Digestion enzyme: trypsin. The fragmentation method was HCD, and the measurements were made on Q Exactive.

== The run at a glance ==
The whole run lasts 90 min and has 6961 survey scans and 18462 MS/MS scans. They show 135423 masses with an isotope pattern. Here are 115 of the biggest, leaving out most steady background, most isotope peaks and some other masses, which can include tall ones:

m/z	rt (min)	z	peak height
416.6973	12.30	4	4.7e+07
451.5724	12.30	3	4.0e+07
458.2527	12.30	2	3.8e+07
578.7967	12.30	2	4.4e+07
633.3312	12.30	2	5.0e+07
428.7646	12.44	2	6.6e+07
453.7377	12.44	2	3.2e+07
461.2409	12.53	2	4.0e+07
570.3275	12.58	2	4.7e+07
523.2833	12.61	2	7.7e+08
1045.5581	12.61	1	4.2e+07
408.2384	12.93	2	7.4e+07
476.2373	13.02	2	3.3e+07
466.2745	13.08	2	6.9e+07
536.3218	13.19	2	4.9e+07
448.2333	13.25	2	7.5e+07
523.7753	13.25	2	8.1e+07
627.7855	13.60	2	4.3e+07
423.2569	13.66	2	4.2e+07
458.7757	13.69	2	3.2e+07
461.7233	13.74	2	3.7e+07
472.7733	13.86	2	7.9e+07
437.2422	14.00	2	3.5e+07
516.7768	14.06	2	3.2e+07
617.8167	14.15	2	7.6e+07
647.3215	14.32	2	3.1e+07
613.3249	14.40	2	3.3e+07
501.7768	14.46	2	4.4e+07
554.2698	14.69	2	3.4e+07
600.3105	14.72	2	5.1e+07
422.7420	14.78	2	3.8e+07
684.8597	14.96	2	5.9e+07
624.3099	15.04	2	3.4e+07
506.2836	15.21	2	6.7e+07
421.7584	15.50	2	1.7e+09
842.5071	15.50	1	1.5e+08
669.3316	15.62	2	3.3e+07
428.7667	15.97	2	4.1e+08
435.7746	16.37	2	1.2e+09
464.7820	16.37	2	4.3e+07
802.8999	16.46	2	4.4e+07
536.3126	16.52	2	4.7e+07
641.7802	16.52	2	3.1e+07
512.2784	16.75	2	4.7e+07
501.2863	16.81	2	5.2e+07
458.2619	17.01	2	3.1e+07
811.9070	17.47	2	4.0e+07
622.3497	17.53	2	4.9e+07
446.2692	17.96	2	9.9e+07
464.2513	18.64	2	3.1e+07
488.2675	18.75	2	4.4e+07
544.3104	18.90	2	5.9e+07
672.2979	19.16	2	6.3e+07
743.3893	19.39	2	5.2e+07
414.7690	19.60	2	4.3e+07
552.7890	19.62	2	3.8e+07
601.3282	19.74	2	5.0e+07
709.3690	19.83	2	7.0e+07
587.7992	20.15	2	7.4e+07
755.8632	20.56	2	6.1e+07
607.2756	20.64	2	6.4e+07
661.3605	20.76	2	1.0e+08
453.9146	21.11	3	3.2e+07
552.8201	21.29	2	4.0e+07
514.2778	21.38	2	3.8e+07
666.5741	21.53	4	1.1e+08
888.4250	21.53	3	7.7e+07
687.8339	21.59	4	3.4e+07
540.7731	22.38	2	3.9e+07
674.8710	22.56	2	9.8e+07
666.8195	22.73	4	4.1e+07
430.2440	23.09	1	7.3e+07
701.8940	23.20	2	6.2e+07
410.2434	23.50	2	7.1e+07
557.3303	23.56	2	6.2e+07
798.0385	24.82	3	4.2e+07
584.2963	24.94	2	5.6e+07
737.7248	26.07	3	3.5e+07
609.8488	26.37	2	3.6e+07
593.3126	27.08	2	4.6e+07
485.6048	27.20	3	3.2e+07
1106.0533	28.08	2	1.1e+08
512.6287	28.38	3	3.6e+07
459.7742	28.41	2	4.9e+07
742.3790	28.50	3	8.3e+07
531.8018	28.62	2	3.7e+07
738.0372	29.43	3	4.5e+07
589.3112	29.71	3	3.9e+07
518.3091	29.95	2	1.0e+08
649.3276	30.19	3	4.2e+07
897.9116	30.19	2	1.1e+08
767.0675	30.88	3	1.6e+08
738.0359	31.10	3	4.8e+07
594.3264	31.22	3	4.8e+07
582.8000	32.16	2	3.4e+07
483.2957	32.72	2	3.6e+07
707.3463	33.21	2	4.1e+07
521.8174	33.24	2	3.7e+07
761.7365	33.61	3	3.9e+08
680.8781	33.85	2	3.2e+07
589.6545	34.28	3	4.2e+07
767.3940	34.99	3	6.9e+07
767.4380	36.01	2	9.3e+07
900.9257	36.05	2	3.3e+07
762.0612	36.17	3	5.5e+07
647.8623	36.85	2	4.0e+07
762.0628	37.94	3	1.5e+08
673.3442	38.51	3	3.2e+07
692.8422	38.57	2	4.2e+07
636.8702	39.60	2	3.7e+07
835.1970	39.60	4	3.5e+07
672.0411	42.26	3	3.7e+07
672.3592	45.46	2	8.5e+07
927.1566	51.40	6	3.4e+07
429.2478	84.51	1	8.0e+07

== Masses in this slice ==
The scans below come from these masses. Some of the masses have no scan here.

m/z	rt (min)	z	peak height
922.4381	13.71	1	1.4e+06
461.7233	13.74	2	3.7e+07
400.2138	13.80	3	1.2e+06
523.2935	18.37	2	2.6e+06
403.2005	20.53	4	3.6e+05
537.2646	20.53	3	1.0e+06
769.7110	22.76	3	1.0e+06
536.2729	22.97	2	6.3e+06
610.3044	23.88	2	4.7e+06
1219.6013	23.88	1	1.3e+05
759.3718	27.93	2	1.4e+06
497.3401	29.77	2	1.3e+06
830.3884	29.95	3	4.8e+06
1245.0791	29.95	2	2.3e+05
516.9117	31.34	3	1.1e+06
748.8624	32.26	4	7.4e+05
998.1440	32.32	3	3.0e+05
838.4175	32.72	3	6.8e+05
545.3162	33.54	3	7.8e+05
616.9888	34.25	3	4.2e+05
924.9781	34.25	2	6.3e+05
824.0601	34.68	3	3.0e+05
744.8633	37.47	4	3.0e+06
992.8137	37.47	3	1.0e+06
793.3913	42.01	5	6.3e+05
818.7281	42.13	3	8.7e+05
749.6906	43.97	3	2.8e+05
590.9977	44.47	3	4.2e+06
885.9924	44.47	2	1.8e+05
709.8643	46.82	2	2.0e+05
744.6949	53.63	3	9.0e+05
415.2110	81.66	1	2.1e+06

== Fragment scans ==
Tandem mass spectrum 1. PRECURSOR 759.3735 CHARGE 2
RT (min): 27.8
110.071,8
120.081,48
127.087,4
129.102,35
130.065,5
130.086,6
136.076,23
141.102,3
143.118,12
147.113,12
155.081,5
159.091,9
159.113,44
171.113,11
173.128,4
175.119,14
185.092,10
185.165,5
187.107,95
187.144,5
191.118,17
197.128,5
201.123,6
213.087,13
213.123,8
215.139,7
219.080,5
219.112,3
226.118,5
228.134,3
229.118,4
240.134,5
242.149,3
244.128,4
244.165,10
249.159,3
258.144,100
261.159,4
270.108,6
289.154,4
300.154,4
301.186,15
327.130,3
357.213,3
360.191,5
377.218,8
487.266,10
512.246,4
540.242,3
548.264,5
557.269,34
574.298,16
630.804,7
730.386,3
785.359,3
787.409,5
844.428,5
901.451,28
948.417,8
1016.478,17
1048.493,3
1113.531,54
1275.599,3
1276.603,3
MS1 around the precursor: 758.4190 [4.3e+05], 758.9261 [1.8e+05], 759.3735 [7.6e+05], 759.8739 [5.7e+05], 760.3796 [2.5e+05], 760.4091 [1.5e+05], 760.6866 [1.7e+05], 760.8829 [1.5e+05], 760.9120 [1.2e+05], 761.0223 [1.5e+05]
Interpretation: SVAFPDGGGGVSWGPK, 0.99
Fragment assignments:
147.11 y1
244.17 y2
301.19 y3
487.27 y4
574.30 y5
730.39 y7
787.41 y8
844.43 y9
901.45 y10
1016.48 y11
1113.53 y12
557.27 y12++
630.80 y13++
187.11 b2
258.14 b3
129.10 y1-H2O
130.09 y1-NH3
548.26 y12-H2O++
240.13 b3-H2O
159.11 a2
127.09 internal GP-CO
143.12 internal VA-CO
155.08 internal GP
171.11 internal VA
185.09 internal PD-CO
191.12 internal AF-CO
213.09 internal PD
219.11 internal AF
226.12 internal GVS-H2O
244.13 internal GVS
270.11 internal PDG
327.13 internal PDGG
120.08 Imm-F
159.09 Imm-W

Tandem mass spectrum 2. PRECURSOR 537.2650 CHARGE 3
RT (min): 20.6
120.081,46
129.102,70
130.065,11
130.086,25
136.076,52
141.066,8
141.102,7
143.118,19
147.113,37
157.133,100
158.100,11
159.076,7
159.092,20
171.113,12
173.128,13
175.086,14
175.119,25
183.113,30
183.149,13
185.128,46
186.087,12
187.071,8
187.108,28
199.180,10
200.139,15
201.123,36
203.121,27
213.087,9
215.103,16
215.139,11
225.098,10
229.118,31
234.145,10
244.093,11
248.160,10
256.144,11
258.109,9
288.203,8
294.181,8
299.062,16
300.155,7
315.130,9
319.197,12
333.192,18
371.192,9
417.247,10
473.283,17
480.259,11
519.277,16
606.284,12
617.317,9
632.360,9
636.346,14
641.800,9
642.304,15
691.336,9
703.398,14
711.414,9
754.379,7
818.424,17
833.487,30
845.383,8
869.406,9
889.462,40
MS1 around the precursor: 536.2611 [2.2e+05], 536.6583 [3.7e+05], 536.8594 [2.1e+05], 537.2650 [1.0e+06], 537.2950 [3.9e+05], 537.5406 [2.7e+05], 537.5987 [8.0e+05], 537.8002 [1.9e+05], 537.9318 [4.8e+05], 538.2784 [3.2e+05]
Interpretation: LDVANEVDHHFWK, 0.99
Fragment assignments:
147.11 y1
333.19 y2
480.26 y3
617.32 y4
754.38 y5
869.41 y6
606.28 y9++
641.80 y10++
691.34 y11++
229.12 b2
642.30 b6
129.10 y1-H2O
130.09 y1-NH3
201.12 a2
315.13 internal ANE
120.08 Imm-F
159.09 Imm-W

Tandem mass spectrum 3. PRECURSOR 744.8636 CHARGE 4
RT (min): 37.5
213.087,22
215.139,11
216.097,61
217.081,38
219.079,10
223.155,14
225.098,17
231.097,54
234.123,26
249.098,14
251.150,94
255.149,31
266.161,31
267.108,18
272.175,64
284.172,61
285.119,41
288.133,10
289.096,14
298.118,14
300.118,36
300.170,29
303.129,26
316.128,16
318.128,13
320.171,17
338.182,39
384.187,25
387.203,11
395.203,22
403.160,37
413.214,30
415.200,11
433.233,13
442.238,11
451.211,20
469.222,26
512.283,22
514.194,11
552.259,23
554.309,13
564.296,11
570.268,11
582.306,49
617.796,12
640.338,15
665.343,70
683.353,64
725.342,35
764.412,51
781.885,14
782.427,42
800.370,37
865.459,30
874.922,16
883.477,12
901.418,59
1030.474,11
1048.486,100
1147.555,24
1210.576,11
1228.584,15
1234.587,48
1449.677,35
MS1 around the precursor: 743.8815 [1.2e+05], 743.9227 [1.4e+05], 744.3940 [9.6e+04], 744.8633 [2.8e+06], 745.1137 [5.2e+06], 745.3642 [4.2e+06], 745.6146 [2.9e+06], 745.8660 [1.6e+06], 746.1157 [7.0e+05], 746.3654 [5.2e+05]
Interpretation: LHSMLTVTESEWLSQSVFTC(cam)QVEHK, 0.99
Fragment assignments:
284.17 y2
413.21 y3
512.28 y4
640.34 y5
800.37 y6
901.42 y7
451.21 y7++
1048.49 y8
1147.56 y9
1234.59 y10
617.80 y10++
1449.68 y12
725.34 y12++
781.89 y13++
874.92 y14++
251.15 b2
338.18 b3
469.22 b4
582.31 b5
683.35 b6
782.43 b7
883.48 b8
442.24 b8++
1228.58 b11
266.16 y2-H2O
395.20 y3-H2O
1030.47 y8-H2O
320.17 b3-H2O
564.30 b5-H2O
665.34 b6-H2O
764.41 b7-H2O
865.46 b8-H2O
433.23 b8-H2O++
1210.58 b11-H2O
223.16 a2
554.31 a5
213.09 internal TE-H2O
215.14 internal LT
216.10 internal SQ
217.08 internal ES
219.08 internal SM
225.10 internal HS
231.10 internal TE
249.10 internal EH-H2O
267.11 internal EH
272.18 internal WL-CO
285.12 internal SQS-H2O
288.13 internal EW-CO
289.10 internal C(cam)Q
298.12 internal EW-H2O
300.12 internal TES-H2O
300.17 internal WL
303.13 internal SQS
316.13 internal EW
318.13 internal TES
387.20 internal WLS
403.16 internal SEW

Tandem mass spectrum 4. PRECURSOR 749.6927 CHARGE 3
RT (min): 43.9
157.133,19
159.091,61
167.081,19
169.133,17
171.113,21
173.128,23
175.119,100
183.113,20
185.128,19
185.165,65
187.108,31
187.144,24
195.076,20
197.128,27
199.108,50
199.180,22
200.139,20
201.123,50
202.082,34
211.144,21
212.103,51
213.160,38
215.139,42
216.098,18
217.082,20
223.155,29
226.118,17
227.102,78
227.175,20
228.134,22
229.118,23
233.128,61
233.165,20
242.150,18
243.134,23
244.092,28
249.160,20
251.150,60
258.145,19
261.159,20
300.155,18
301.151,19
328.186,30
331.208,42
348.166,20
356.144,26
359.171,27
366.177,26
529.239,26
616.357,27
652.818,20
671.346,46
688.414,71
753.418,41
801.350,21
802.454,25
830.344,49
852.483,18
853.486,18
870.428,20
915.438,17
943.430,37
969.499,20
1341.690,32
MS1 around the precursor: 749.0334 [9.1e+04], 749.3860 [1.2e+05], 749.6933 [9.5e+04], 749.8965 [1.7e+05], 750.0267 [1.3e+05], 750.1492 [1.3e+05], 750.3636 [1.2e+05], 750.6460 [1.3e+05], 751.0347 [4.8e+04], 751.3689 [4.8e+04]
Interpretation: HLDYWDLPEEM(ox)NPFLGVR, 0.99
Fragment assignments:
175.12 y1
331.21 y3
688.41 y6
802.45 y7
652.82 y11++
251.15 b2
366.18 b3
529.24 b4
830.34 b6
943.43 b7
348.17 b3-H2O
223.16 a2
915.44 a7
356.14 internal PEE
359.17 internal NPF
159.09 Imm-W

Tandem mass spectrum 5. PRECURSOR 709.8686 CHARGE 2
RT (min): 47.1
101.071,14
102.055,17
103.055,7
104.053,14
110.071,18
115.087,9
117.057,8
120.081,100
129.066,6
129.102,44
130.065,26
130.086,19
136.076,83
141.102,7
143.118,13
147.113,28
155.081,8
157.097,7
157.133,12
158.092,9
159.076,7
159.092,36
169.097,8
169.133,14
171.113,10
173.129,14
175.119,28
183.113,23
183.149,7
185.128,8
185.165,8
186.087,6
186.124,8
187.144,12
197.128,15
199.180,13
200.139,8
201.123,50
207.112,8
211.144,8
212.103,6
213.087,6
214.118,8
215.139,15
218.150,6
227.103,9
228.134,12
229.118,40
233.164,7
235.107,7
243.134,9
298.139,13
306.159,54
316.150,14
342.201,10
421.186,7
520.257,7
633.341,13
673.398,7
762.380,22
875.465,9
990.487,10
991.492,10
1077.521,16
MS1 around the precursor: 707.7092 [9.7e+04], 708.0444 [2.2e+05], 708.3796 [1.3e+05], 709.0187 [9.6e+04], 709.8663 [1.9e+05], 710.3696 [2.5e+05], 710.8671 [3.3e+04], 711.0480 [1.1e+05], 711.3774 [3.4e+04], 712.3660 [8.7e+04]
Interpretation: LDLSDIEIVDMR, 0.90
Fragment assignments:
175.12 y1
306.16 y2
421.19 y3
520.26 y4
633.34 y5
762.38 y6
875.47 y7
990.49 y8
1077.52 y9
229.12 b2
342.20 b3
158.09 y1-NH3
201.12 a2
298.14 internal DLS-H2O
316.15 internal DLS
102.06 Imm-E
104.05 Imm-M
991.49 y8 M+1

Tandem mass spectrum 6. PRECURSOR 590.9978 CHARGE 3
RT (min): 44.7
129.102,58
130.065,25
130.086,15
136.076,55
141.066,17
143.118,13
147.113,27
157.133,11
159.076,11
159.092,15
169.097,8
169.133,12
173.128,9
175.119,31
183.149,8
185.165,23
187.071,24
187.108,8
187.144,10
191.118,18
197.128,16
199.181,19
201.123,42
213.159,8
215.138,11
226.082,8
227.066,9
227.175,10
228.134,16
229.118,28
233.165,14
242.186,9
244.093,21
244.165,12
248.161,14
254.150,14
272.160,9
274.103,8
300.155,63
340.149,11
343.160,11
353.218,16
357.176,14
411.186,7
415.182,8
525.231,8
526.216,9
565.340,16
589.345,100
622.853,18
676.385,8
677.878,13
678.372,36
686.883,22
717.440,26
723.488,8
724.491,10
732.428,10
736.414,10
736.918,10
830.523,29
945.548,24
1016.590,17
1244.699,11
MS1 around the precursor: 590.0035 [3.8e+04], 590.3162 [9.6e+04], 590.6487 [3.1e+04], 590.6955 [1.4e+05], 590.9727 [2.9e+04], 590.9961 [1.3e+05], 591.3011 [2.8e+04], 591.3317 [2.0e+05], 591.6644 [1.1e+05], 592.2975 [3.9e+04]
Interpretation: ADLVQDLADLKPGIFR, 0.99
Fragment assignments:
175.12 y1
589.35 y5
717.44 y6
830.52 y7
945.55 y8
1016.59 y9
565.34 y10++
1244.70 y11
622.85 y11++
686.88 y12++
736.41 y13++
187.07 b2
300.16 b3
677.88 y12-H2O++
678.37 y12-NH3++
159.08 a2
272.16 a3
343.16 internal VQD
357.18 internal QDL
415.18 internal DLAD
736.92 y13++ M+1

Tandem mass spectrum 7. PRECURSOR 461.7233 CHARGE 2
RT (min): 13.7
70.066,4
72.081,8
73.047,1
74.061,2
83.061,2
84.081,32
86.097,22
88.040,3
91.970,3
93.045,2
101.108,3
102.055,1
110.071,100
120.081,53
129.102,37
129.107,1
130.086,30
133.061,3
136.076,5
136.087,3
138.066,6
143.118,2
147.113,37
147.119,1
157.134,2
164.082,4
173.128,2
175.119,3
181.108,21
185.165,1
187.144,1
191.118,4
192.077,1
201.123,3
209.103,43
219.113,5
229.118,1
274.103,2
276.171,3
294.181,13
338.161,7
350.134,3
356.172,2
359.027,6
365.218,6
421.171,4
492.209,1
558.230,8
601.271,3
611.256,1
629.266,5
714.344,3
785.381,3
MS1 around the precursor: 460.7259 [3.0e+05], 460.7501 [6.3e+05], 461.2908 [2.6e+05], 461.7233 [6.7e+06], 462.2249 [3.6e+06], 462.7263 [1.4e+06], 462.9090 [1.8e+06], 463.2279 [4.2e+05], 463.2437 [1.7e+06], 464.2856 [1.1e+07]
Interpretation: HAFSDAFK, 0.99
Fragment assignments:
147.11 y1
294.18 y2
365.22 y3
714.34 y6
785.38 y7
209.10 b2
356.17 b3
558.23 b5
629.27 b6
129.10 y1-H2O
130.09 y1-NH3
276.17 y2-H2O
338.16 b3-H2O
611.26 b6-H2O
181.11 a2
601.27 a6
191.12 internal AF-CO
219.11 internal AF
274.10 internal SDA
350.13 internal FSD
421.17 internal AFSD
84.08 Imm-K-NH3
88.04 Imm-D
101.11 Imm-K
110.07 Imm-H
120.08 Imm-F

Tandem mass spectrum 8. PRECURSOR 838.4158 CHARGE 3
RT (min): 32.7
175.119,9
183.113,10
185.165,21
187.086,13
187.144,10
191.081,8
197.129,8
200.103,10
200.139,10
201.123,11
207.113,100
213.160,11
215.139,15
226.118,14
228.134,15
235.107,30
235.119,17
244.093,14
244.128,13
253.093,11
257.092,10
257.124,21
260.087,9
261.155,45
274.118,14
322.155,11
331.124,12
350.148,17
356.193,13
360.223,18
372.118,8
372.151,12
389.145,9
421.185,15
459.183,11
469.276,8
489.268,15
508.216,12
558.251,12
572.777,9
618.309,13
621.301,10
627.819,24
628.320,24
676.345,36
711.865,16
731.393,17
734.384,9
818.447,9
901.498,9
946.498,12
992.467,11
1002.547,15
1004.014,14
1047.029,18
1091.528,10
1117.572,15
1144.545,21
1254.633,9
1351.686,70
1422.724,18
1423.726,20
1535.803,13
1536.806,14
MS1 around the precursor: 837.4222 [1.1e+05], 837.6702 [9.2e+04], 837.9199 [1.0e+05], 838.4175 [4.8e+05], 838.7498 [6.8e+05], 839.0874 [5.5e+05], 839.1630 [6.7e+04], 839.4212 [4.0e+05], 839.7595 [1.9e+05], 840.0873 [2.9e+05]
Interpretation: AYWSDGAQVLAPHDTGIIEEVNK, 0.99
Fragment assignments:
261.16 y2
360.22 y3
489.27 y4
618.31 y5
731.39 y6
901.50 y8
1002.55 y9
1117.57 y10
1254.63 y11
627.82 y11++
1351.69 y12
676.35 y12++
1422.72 y13
711.87 y13++
1535.80 y14
1047.03 y20++
235.11 b2
421.19 b3
508.22 b4
244.13 y2-NH3
1144.55 b11-H2O
207.11 a2
185.17 internal VL-CO
200.10 internal AQ
200.14 internal QV-CO
213.16 internal VL
228.13 internal QV
235.12 internal PH
244.09 internal DGA
253.09 internal HD
257.12 internal GAQ
260.09 internal SDG
274.12 internal WS
322.16 internal YW-CO
331.12 internal SDGA
350.15 internal YW
356.19 internal GAQV
372.15 internal DGAQ
389.15 internal WSD
621.30 internal PHDTGI
628.32 y11++ M+1
1423.73 y13 M+1
1536.81 y14 M+1

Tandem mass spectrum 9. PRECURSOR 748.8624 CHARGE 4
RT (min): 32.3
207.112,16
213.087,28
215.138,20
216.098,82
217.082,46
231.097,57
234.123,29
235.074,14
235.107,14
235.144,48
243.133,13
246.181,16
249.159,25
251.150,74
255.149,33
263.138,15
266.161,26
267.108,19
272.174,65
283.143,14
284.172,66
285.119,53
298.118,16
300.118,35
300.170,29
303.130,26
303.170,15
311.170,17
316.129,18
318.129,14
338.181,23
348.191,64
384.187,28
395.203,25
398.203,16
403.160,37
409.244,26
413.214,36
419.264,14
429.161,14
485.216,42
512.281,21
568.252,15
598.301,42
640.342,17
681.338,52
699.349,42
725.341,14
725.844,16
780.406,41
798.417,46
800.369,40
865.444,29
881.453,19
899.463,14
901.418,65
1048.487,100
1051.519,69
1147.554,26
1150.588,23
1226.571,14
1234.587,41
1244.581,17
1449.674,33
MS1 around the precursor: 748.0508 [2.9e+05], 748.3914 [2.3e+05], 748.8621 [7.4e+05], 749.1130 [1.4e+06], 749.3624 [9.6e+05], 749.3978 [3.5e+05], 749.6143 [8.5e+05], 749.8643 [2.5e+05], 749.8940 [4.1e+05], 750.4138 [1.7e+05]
Relative to scan 3, this peptide measures about 16.00 Da heavier. Recurring here: that scan's y5, y6, y7, y8, y9, y10, y12 and y12++. Moved by the same mass: that scan's b4 to 485.22, b5 to 598.30, b6 to 699.35, b7 to 798.42, b8 to 899.46.
Interpretation: LHSM(ox)LTVTESEWLSQSVFTC(cam)QVEHK, 0.99
Fragment assignments:
284.17 y2
413.21 y3
207.11 y3++
512.28 y4
640.34 y5
800.37 y6
901.42 y7
1048.49 y8
1147.55 y9
1234.59 y10
1449.67 y12
725.34 y12++
251.15 b2
338.18 b3
485.22 b4
598.30 b5
699.35 b6
798.42 b7
899.46 b8
1244.58 b11
266.16 y2-H2O
395.20 y3-H2O
681.34 b6-H2O
780.41 b7-H2O
881.45 b8-H2O
1226.57 b11-H2O
213.09 internal TE-H2O
215.14 internal LT
216.10 internal SQ
217.08 internal ES
231.10 internal TE
235.07 internal SM(ox)
267.11 internal EH
272.17 internal WL-CO
285.12 internal SQS-H2O
298.12 internal EW-H2O
300.12 internal TES-H2O
300.17 internal WL
303.13 internal SQS
316.13 internal EW
318.13 internal TES
403.16 internal SEW
725.84 y12++ M+1
Probably mixed in: LAYVWNNDIYVK [z=2] - y2 246.18, b3 348.19, y3 409.24, y7 865.44, y8 1051.52, y9 1150.59

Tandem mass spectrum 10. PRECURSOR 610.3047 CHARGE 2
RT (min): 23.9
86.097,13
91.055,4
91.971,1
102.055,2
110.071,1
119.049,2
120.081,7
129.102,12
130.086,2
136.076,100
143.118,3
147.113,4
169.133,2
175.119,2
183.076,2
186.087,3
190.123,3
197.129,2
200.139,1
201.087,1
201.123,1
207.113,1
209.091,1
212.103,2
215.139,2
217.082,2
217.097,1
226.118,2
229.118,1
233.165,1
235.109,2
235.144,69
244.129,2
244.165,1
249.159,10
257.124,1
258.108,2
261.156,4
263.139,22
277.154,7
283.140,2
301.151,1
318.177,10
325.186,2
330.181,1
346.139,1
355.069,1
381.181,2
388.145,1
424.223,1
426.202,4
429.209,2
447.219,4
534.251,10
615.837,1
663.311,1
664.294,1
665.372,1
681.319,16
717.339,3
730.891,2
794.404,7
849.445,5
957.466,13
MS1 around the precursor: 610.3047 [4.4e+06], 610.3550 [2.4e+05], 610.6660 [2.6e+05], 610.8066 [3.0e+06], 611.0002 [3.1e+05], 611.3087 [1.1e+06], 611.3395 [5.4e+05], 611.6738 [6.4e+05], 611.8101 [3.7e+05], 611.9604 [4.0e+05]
Interpretation: YVYLFSEGNK, 0.99
Fragment assignments:
147.11 y1
261.16 y2
318.18 y3
447.22 y4
534.25 y5
681.32 y6
794.40 y7
957.47 y8
263.14 b2
426.20 b3
129.10 y1-H2O
130.09 y1-NH3
244.13 y2-NH3
301.15 y3-NH3
429.21 y4-H2O
663.31 y6-H2O
664.29 y6-NH3
235.14 a2
207.11 internal FS-CO
217.08 internal SE
217.10 internal FS-H2O
235.11 internal FS
249.16 internal YL-CO
277.15 internal YL
388.15 internal SEGN
424.22 internal YLF
86.10 Imm-L/I
102.06 Imm-E
120.08 Imm-F
136.08 Imm-Y

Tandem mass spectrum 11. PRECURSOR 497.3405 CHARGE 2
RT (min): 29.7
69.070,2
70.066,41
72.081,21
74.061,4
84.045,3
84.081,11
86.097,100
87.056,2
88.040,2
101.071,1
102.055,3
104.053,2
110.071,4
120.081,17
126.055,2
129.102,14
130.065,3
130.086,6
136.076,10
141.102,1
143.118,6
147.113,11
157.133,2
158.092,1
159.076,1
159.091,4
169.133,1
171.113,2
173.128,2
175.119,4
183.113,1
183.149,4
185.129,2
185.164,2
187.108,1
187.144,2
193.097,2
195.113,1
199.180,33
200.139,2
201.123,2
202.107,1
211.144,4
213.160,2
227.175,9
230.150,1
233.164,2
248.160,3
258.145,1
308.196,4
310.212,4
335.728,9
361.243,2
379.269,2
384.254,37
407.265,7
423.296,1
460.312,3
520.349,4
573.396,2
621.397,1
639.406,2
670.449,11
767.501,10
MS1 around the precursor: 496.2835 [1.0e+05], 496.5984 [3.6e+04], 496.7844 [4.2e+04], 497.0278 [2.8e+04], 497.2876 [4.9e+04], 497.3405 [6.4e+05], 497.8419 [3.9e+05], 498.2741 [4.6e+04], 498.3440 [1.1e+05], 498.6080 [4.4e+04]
Interpretation: LLPPLVITK, 0.50; else ILPPLVLTK, 0.50
The sequence fits with Ile and with Leu.
Fragment assignments (first sequence):
147.11 y1
248.16 y2
361.24 y3
460.31 y4
573.40 y5
670.45 y6
335.73 y6++
767.50 y7
384.25 y7++
227.18 b2
129.10 y1-H2O
130.09 y1-NH3
230.15 y2-H2O
199.18 a2
183.15 internal LP-CO
185.16 internal LV-CO
195.11 internal PP
211.14 internal LP
213.16 internal LV
308.20 internal LPP
310.21 internal PLV
407.27 internal PPLV
423.30 internal PLVI
520.35 internal PPLVI
621.40 internal PPLVIT
70.07 Imm-P
72.08 Imm-V
74.06 Imm-T
84.08 Imm-K-NH3
86.10 Imm-L/I

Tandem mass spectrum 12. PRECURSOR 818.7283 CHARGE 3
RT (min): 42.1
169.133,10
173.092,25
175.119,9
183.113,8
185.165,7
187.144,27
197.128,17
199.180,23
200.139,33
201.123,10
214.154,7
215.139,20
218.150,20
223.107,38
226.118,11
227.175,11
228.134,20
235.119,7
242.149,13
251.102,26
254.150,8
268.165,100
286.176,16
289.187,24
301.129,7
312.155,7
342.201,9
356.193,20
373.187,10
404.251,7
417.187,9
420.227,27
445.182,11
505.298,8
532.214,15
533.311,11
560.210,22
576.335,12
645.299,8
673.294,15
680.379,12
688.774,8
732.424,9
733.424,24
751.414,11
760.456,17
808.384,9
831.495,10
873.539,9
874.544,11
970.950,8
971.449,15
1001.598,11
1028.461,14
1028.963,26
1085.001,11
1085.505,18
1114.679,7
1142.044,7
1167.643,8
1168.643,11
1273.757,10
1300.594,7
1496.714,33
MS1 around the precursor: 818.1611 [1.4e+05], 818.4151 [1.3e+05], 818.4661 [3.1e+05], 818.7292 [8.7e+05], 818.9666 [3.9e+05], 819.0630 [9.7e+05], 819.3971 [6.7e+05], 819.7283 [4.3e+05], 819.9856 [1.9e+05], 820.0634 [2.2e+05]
Interpretation: ATLLDGSYHPVDSSEMAFIMAAK, 0.99
Fragment assignments:
218.15 y2
289.19 y3
420.23 y4
533.31 y5
680.38 y6
751.41 y7
1300.59 y12
1496.71 y14
970.95 y18++
1028.46 y19++
1085.00 y20++
173.09 b2
286.18 b3
200.14 y2-H2O
201.12 y2-NH3
808.38 y15-H2O++
268.17 b3-H2O
312.16 internal PVD
342.20 internal LLD
445.18 internal GSYH
971.45 y18++ M+1
1028.96 y19++ M+1
1085.51 y20++ M+1
Probably mixed in: SYLGTLQIAIATTGVK [z=2] - b2 251.10, y4 404.25, y5 505.30, y6 576.34, y8 760.46, y9 873.54, y10 1001.60, y11 1114.68

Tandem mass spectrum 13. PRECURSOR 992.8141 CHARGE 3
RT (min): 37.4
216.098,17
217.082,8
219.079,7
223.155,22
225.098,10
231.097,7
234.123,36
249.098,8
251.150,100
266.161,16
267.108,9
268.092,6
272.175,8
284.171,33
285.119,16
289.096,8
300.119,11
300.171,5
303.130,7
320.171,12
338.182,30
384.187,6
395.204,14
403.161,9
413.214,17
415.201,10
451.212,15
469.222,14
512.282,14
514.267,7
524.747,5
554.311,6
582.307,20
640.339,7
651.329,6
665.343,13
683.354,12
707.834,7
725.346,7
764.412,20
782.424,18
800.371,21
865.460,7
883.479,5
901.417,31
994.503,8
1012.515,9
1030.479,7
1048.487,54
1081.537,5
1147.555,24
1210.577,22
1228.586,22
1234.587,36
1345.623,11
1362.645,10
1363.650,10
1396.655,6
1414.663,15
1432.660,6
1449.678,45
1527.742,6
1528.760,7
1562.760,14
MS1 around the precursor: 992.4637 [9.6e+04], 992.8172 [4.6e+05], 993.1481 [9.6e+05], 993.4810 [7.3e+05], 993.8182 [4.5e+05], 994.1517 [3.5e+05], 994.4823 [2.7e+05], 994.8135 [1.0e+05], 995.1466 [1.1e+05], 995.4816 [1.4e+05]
Same neutral mass as scan 3, at another charge and at about the same time. Shared peaks include scan 3's y6, y7, y7++, y8, y9, y10, y12 and y12++.
Interpretation: LHSMLTVTESEWLSQSVFTC(cam)QVEHK, 0.99
Fragment assignments:
284.17 y2
413.21 y3
512.28 y4
640.34 y5
800.37 y6
901.42 y7
451.21 y7++
1048.49 y8
524.75 y8++
1147.56 y9
1234.59 y10
1362.65 y11
1449.68 y12
725.35 y12++
1562.76 y13
1363.65 y23++
251.15 b2
338.18 b3
469.22 b4
582.31 b5
683.35 b6
782.42 b7
1012.52 b9
1228.59 b11
1414.66 b12
707.83 b12++
1527.74 b13
266.16 y2-H2O
395.20 y3-H2O
1030.48 y8-H2O
1345.62 y11-NH3
1432.66 y12-NH3
320.17 b3-H2O
665.34 b6-H2O
764.41 b7-H2O
865.46 b8-H2O
994.50 b9-H2O
1081.54 b10-H2O
1210.58 b11-H2O
1396.66 b12-H2O
223.16 a2
554.31 a5
216.10 internal SQ
217.08 internal ES
219.08 internal SM
225.10 internal HS
231.10 internal TE
249.10 internal EH-H2O
267.11 internal EH
272.18 internal WL-CO
285.12 internal SQS-H2O
289.10 internal C(cam)Q
300.17 internal WL
303.13 internal SQS
403.16 internal SEW

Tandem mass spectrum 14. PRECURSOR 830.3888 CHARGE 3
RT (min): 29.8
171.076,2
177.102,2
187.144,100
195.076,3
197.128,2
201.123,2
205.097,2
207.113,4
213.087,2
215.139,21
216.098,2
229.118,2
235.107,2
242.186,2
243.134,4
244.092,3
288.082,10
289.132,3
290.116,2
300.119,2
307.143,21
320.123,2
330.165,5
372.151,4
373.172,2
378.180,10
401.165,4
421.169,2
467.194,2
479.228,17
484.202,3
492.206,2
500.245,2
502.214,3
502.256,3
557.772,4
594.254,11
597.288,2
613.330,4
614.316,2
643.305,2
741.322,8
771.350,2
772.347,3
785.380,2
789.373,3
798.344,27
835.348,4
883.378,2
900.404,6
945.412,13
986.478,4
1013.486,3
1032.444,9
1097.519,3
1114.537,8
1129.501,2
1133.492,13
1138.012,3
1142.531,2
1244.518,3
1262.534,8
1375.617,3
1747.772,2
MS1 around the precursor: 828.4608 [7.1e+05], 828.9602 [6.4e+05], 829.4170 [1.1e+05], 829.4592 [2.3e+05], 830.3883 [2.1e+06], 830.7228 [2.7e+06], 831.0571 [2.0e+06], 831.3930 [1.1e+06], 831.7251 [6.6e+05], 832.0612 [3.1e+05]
Interpretation: TIDGDLKNEQIETSFGFDTAC(cam)K, 0.99
Fragment assignments:
307.14 y2
378.18 y3
479.23 y4
594.25 y5
741.32 y6
798.34 y7
945.41 y8
1032.44 y9
1133.49 y10
1262.53 y11
1375.62 y12
1138.01 y20++
215.14 b2
330.17 b3
502.21 b5
986.48 b9
1114.54 b10
557.77 b10++
614.32 b11++
289.13 y2-H2O
290.12 y2-NH3
1244.52 y11-H2O
1129.50 y20-NH3++
197.13 b2-H2O
484.20 b5-H2O
597.29 b6-H2O
1097.52 b10-NH3
187.14 a2
177.10 internal FG-CO
201.12 internal ID-CO
205.10 internal FG
207.11 internal SF-CO
216.10 internal NE-CO
229.12 internal ID
235.11 internal SF
242.19 internal LK
243.13 internal IE
244.09 internal NE
288.08 internal DGD
320.12 internal GFD
372.15 internal NEQ
401.17 internal IDGD
421.17 internal GFDT
467.19 internal FGFD
500.25 internal KNEQ

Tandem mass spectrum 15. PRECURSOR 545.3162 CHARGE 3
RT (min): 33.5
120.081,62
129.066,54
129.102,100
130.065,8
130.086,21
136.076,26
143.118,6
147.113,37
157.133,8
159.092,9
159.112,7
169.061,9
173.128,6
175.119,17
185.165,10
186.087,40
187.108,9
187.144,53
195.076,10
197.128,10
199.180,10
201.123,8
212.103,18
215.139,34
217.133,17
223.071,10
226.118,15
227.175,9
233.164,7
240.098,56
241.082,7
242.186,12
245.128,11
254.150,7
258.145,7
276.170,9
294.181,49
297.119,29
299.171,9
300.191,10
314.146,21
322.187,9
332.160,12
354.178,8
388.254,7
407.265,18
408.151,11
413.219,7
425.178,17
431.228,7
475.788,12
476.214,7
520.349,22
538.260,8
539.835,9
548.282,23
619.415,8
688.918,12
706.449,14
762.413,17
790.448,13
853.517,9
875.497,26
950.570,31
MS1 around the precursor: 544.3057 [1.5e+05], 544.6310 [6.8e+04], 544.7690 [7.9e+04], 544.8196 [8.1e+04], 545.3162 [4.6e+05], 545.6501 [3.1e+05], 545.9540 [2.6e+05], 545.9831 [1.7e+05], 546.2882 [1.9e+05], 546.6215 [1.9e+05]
Interpretation: EQGQIKPFSVLIFK, 0.99
Fragment assignments:
147.11 y1
294.18 y2
407.27 y3
520.35 y4
619.42 y5
706.45 y6
853.52 y7
950.57 y8
475.79 y8++
539.84 y9++
688.92 y12++
129.10 y1-H2O
130.09 y1-NH3
276.17 y2-H2O
240.10 b2-H2O
241.08 b2-NH3
297.12 b3-H2O
425.18 b4-H2O
538.26 b5-H2O
299.17 internal GQI
300.19 internal SVL
314.15 internal QGQ
332.16 internal PFS
431.23 internal PFSV
120.08 Imm-F

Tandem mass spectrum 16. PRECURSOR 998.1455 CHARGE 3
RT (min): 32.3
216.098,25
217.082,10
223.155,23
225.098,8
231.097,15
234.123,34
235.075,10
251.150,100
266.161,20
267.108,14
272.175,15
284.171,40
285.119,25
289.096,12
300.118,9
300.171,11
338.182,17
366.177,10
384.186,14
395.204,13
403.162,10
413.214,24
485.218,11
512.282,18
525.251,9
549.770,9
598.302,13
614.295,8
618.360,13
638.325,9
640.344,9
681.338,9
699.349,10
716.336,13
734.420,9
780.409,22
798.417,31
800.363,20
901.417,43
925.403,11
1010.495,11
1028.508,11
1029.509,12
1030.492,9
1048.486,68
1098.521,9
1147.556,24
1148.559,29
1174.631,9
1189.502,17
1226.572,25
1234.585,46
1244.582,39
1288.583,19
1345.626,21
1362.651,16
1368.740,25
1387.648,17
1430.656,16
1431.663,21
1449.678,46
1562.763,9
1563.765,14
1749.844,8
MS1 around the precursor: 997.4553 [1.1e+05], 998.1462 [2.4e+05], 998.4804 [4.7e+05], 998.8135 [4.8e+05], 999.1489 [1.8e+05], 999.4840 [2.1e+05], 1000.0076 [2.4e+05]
The same neutral mass as scan 9, at another charge and at about the same time. The peaks in common include that scan's y3, y4, y5, y7, y8, y9, y10 and y12.
Interpretation: LHSM(ox)LTVTESEWLSQSVFTC(cam)QVEHK, 0.99
Fragment assignments:
284.17 y2
413.21 y3
512.28 y4
640.34 y5
901.42 y7
1048.49 y8
1147.56 y9
1234.59 y10
1362.65 y11
1449.68 y12
1562.76 y13
251.15 b2
338.18 b3
485.22 b4
598.30 b5
699.35 b6
798.42 b7
1028.51 b9
1244.58 b11
1430.66 b12
266.16 y2-H2O
395.20 y3-H2O
1345.63 y11-NH3
1431.66 y12-H2O
716.34 y12-H2O++
681.34 b6-H2O
734.42 b7-CH4SO
780.41 b7-H2O
1010.50 b9-H2O
1226.57 b11-H2O
223.16 a2
216.10 internal SQ
217.08 internal ES
225.10 internal HS
231.10 internal TE
235.08 internal SM(ox)
267.11 internal EH
272.18 internal WL-CO
289.10 internal C(cam)Q
300.17 internal WL
366.18 internal VEH
403.16 internal SEW
1029.51 b9 M+1
1148.56 y9 M+1
1563.77 y13 M+1

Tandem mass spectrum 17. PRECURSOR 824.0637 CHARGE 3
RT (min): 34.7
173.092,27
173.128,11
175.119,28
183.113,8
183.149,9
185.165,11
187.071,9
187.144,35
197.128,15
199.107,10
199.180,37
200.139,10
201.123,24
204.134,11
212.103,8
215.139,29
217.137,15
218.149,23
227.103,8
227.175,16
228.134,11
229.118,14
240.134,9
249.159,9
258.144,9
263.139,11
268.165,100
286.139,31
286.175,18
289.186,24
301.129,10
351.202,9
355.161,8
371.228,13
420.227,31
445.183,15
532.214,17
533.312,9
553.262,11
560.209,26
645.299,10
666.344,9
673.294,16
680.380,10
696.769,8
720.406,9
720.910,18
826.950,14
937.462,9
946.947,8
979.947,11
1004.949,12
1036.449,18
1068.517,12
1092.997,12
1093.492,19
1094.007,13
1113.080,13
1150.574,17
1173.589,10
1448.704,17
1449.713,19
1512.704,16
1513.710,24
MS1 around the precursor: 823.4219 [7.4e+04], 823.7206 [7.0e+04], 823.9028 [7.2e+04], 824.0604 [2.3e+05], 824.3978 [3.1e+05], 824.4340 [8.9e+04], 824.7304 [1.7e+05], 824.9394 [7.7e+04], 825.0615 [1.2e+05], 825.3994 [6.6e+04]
Relative to scan 12, this peptide measures about 16.01 Da heavier. Recurring here: that scan's b2, b3, y2, y3, y4, y5 and y6. Moved by the same mass, divided by the ion's charge: that scan's y14 to 1512.70, y19++ to 1036.45, y20++ to 1093.00.
Interpretation: ATLLDGSYHPVDSSEM(ox)AFIMAAK, 0.90
Fragment assignments:
218.15 y2
289.19 y3
420.23 y4
533.31 y5
680.38 y6
1512.70 y14
1036.45 y19++
1093.00 y20++
173.09 b2
286.18 b3
200.14 y2-H2O
201.12 y2-NH3
1448.70 y14-CH4SO
268.17 b3-H2O
286.14 internal LDG
445.18 internal GSYH
1093.49 y20++ M+1
1449.71 y14-CH4SO M+1
1513.71 y14 M+1

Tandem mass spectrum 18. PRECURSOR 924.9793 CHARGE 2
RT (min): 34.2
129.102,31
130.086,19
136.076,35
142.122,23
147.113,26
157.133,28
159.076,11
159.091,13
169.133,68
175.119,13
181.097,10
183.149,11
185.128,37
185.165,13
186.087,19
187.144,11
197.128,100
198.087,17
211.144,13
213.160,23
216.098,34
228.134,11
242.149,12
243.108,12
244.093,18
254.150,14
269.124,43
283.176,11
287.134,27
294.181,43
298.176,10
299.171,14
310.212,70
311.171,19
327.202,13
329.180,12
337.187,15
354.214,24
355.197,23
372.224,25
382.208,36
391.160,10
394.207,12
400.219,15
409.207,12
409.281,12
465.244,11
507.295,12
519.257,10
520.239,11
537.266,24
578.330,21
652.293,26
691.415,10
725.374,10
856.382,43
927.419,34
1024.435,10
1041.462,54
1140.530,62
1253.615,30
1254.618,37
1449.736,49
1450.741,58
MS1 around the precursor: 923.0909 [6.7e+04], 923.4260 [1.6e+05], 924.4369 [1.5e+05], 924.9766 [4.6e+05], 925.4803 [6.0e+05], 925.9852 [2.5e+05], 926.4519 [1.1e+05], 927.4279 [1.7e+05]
Interpretation: LAGGTPVIVNAGFDQDFK, 0.99
Fragment assignments:
147.11 y1
294.18 y2
409.21 y3
537.27 y4
652.29 y5
856.38 y7
927.42 y8
1041.46 y9
1140.53 y10
1253.62 y11
1449.74 y13
725.37 y13++
185.13 b2
242.15 b3
299.17 b4
400.22 b5
129.10 y1-H2O
130.09 y1-NH3
519.26 y4-H2O
520.24 y4-NH3
1024.44 y9-NH3
382.21 b5-H2O
578.33 b7-H2O
691.42 b8-H2O
157.13 a2
372.22 a5
159.08 internal GT
169.13 internal PV-CO
185.17 internal VI-CO
186.09 internal NA
197.13 internal PV
198.09 internal GGT-H2O
213.16 internal VI
216.10 internal GGT
243.11 internal NAG
244.09 internal DQ
287.13 internal AGGT
298.18 internal TPV
310.21 internal PVI
327.20 internal IVN
355.20 internal GTPV
391.16 internal FDQ
409.28 internal PVIV
1254.62 y11 M+1
1450.74 y13 M+1

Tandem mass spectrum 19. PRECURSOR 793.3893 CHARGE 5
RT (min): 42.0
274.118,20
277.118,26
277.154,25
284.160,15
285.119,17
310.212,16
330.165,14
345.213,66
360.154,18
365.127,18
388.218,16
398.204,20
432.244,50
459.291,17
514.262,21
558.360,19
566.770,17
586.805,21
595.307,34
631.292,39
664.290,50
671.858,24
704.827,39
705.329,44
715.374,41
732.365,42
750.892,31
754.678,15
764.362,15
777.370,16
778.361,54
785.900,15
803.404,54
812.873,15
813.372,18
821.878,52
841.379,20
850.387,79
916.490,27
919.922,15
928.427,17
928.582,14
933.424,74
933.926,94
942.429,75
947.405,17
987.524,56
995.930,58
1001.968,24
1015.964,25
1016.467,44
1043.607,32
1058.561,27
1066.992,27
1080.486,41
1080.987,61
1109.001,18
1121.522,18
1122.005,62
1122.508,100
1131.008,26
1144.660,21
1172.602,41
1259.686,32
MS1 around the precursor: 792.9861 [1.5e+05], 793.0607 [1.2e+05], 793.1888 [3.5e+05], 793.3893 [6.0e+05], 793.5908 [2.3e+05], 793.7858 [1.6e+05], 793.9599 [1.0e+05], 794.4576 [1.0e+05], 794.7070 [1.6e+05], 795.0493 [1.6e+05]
Interpretation: RVEEFRGEEEFFSGPSFETISASGLNAALAHYSPTK isolated at M+2, 0.99
Fragment assignments:
345.21 y3
432.24 y4
595.31 y5
732.37 y6
803.40 y7
916.49 y8
987.52 y9
1058.56 y10
1172.60 y11
586.81 y11++
671.86 y13++
715.37 y14++
750.89 y15++
514.26 b4
566.77 b9++
631.29 b10++
704.83 b11++
778.36 b12++
821.88 b13++
850.39 b14++
942.43 b16++
1015.96 b17++
1080.49 b18++
1131.01 b19++
785.90 y16-NH3++
812.87 b13-H2O++
841.38 b14-H2O++
933.42 b16-H2O++
1122.01 b19-H2O++
277.12 internal EF
705.33 b11++ M+1
813.37 b13-H2O++ M+1
933.93 b16-H2O++ M+1
1016.47 b17++ M+1
1080.99 b18++ M+1
1122.51 b19-H2O++ M+1

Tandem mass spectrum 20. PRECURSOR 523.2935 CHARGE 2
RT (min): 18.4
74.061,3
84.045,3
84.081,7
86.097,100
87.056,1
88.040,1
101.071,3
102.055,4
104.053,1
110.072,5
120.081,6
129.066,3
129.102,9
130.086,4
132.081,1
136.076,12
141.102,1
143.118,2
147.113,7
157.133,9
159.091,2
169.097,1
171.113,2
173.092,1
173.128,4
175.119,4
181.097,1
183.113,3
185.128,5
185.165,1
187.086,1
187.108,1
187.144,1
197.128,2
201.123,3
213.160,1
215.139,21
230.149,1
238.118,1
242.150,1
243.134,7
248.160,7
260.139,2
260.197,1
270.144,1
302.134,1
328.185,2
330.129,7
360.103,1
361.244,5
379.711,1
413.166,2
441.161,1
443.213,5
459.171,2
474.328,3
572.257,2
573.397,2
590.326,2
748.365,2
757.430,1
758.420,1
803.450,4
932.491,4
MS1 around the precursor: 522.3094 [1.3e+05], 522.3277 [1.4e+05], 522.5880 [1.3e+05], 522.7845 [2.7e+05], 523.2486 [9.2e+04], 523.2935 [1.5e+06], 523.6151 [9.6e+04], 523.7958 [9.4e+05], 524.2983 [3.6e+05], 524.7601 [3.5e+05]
Interpretation: IEDDVLITK, 0.99
Fragment assignments:
147.11 y1
248.16 y2
361.24 y3
474.33 y4
573.40 y5
803.45 y7
932.49 y8
243.13 b2
572.26 b5
129.10 y1-H2O
130.09 y1-NH3
230.15 y2-H2O
215.14 a2
185.17 internal VL-CO
213.16 internal VL
328.19 internal DVL
330.13 internal DDV
360.10 internal EDD
443.21 internal DDVL
459.17 internal EDDV
74.06 Imm-T
84.05 Imm-E-H2O
84.08 Imm-K-NH3
86.10 Imm-L/I
88.04 Imm-D
102.06 Imm-E

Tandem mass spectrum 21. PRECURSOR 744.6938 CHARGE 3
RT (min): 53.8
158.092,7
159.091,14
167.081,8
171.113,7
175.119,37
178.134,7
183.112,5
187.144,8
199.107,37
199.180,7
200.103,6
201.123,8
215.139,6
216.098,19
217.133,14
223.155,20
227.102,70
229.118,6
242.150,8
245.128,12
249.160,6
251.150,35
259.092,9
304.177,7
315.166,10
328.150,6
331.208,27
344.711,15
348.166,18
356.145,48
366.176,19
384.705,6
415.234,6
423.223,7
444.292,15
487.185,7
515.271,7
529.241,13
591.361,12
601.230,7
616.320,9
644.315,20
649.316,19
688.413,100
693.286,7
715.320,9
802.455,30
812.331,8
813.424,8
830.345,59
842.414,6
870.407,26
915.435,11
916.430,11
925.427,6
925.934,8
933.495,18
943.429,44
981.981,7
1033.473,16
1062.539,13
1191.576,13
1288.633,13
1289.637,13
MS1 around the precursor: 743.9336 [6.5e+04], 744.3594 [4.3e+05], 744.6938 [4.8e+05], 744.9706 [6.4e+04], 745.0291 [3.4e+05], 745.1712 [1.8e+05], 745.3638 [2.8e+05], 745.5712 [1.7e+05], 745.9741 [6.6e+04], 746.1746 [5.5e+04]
Interpretation: HLDYWDLPEEMNPFLGVR isolated at M+1, 0.99
Fragment assignments:
175.12 y1
331.21 y3
444.29 y4
591.36 y5
688.41 y6
344.71 y6++
802.46 y7
933.50 y8
1062.54 y9
1191.58 y10
1288.63 y11
251.15 b2
366.18 b3
529.24 b4
715.32 b5
830.35 b6
943.43 b7
158.09 y1-NH3
348.17 b3-H2O
812.33 b6-H2O
925.43 b7-H2O
223.16 a2
915.44 a7
171.11 internal LG
199.11 internal PE-CO
201.12 internal LD-CO
217.13 internal PF-CO
227.10 internal PE
229.12 internal LD
245.13 internal PF
259.09 internal EE
356.15 internal PEE
415.23 internal PFLG
487.19 internal PEEM
601.23 internal PEEMN
159.09 Imm-W
916.43 a7 M+1
1289.64 y11 M+1

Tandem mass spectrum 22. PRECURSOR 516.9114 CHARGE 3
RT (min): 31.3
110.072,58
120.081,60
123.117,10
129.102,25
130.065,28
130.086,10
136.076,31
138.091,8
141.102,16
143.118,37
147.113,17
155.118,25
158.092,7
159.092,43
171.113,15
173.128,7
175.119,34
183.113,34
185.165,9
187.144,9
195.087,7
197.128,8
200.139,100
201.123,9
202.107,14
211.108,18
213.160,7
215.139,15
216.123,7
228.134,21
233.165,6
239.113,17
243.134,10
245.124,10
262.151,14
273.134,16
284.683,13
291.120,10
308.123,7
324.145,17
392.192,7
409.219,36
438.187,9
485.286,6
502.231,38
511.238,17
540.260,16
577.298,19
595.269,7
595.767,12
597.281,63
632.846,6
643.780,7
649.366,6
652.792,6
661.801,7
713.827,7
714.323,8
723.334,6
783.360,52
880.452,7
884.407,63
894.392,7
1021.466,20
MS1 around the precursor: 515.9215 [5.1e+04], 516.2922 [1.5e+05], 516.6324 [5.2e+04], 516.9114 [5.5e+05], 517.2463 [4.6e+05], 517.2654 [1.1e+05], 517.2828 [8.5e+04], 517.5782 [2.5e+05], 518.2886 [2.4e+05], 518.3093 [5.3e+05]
Interpretation: NLNWHTWGMFSR, 0.99
Fragment assignments:
175.12 y1
262.15 y2
409.22 y3
540.26 y4
597.28 y5
783.36 y6
884.41 y7
1021.47 y8
511.24 y8++
228.13 b2
158.09 y1-NH3
245.12 y2-NH3
392.19 y3-NH3
502.23 y8-H2O++
595.27 y9-H2O++
595.77 y9-NH3++
211.11 b2-NH3
200.14 a2
239.11 internal HT
324.15 internal WH
438.19 internal NWH
110.07 Imm-H
120.08 Imm-F
159.09 Imm-W

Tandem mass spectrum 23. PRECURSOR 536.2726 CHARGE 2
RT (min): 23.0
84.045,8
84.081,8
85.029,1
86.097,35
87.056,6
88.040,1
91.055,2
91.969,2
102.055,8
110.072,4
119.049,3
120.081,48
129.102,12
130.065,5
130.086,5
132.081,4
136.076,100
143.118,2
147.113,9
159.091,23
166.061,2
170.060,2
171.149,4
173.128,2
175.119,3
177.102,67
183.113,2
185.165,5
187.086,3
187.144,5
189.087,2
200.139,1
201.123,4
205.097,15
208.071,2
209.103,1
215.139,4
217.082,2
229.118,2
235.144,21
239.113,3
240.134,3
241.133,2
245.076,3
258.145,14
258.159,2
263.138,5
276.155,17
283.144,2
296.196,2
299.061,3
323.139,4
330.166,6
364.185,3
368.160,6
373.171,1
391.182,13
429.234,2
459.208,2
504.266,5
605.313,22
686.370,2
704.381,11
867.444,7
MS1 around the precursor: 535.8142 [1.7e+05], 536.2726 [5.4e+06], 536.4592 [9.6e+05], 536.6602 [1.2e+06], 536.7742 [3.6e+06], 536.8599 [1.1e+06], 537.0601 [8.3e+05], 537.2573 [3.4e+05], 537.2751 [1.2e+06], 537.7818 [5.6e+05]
Interpretation: GFYVTLDEK, 0.99
Fragment assignments:
147.11 y1
276.16 y2
391.18 y3
504.27 y4
605.31 y5
704.38 y6
867.44 y7
205.10 b2
368.16 b3
129.10 y1-H2O
130.09 y1-NH3
258.15 y2-H2O
373.17 y3-H2O
686.37 y6-H2O
187.09 b2-H2O
177.10 a2
173.13 internal VT-CO
183.11 internal VT-H2O
187.14 internal TL-CO
201.12 internal VT
215.14 internal TL
217.08 internal DE-CO
229.12 internal LD
235.14 internal YV-CO
245.08 internal DE
263.14 internal YV
330.17 internal TLD
364.19 internal YVT
429.23 internal VTLD
459.21 internal TLDE
84.05 Imm-E-H2O
84.08 Imm-K-NH3
86.10 Imm-L/I
88.04 Imm-D
102.06 Imm-E
120.08 Imm-F
136.08 Imm-Y

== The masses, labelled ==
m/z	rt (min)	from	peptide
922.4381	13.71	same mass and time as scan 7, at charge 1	HAFSDAFK
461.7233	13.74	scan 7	HAFSDAFK
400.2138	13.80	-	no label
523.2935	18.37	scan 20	IEDDVLITK
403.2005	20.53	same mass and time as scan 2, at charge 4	LDVANEVDHHFWK
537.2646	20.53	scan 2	LDVANEVDHHFWK
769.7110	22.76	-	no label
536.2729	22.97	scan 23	GFYVTLDEK
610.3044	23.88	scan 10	YVYLFSEGNK
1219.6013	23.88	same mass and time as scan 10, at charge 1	YVYLFSEGNK
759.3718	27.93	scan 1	SVAFPDGGGGVSWGPK
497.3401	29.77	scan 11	LLPPLVITK (I or L uncertain)
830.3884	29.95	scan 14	TIDGDLKNEQIETSFGFDTAC(cam)K
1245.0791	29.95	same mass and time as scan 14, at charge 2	TIDGDLKNEQIETSFGFDTAC(cam)K
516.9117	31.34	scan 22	NLNWHTWGMFSR
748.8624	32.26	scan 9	LHSM(ox)LTVTESEWLSQSVFTC(cam)QVEHK
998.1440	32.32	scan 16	LHSM(ox)LTVTESEWLSQSVFTC(cam)QVEHK
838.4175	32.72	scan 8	AYWSDGAQVLAPHDTGIIEEVNK
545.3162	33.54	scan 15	EQGQIKPFSVLIFK
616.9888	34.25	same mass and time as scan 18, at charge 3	LAGGTPVIVNAGFDQDFK
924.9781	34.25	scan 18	LAGGTPVIVNAGFDQDFK
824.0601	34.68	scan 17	ATLLDGSYHPVDSSEM(ox)AFIMAAK
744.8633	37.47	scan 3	LHSMLTVTESEWLSQSVFTC(cam)QVEHK
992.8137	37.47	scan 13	LHSMLTVTESEWLSQSVFTC(cam)QVEHK
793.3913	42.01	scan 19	RVEEFRGEEEFFSGPSFETISASGLNAALAHYSPTK isolated at M+2
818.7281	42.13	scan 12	ATLLDGSYHPVDSSEMAFIMAAK
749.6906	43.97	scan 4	HLDYWDLPEEM(ox)NPFLGVR
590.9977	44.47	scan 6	ADLVQDLADLKPGIFR
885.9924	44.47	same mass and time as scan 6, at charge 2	ADLVQDLADLKPGIFR
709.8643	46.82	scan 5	LDLSDIEIVDMR
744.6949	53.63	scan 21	HLDYWDLPEEMNPFLGVR isolated at M+1
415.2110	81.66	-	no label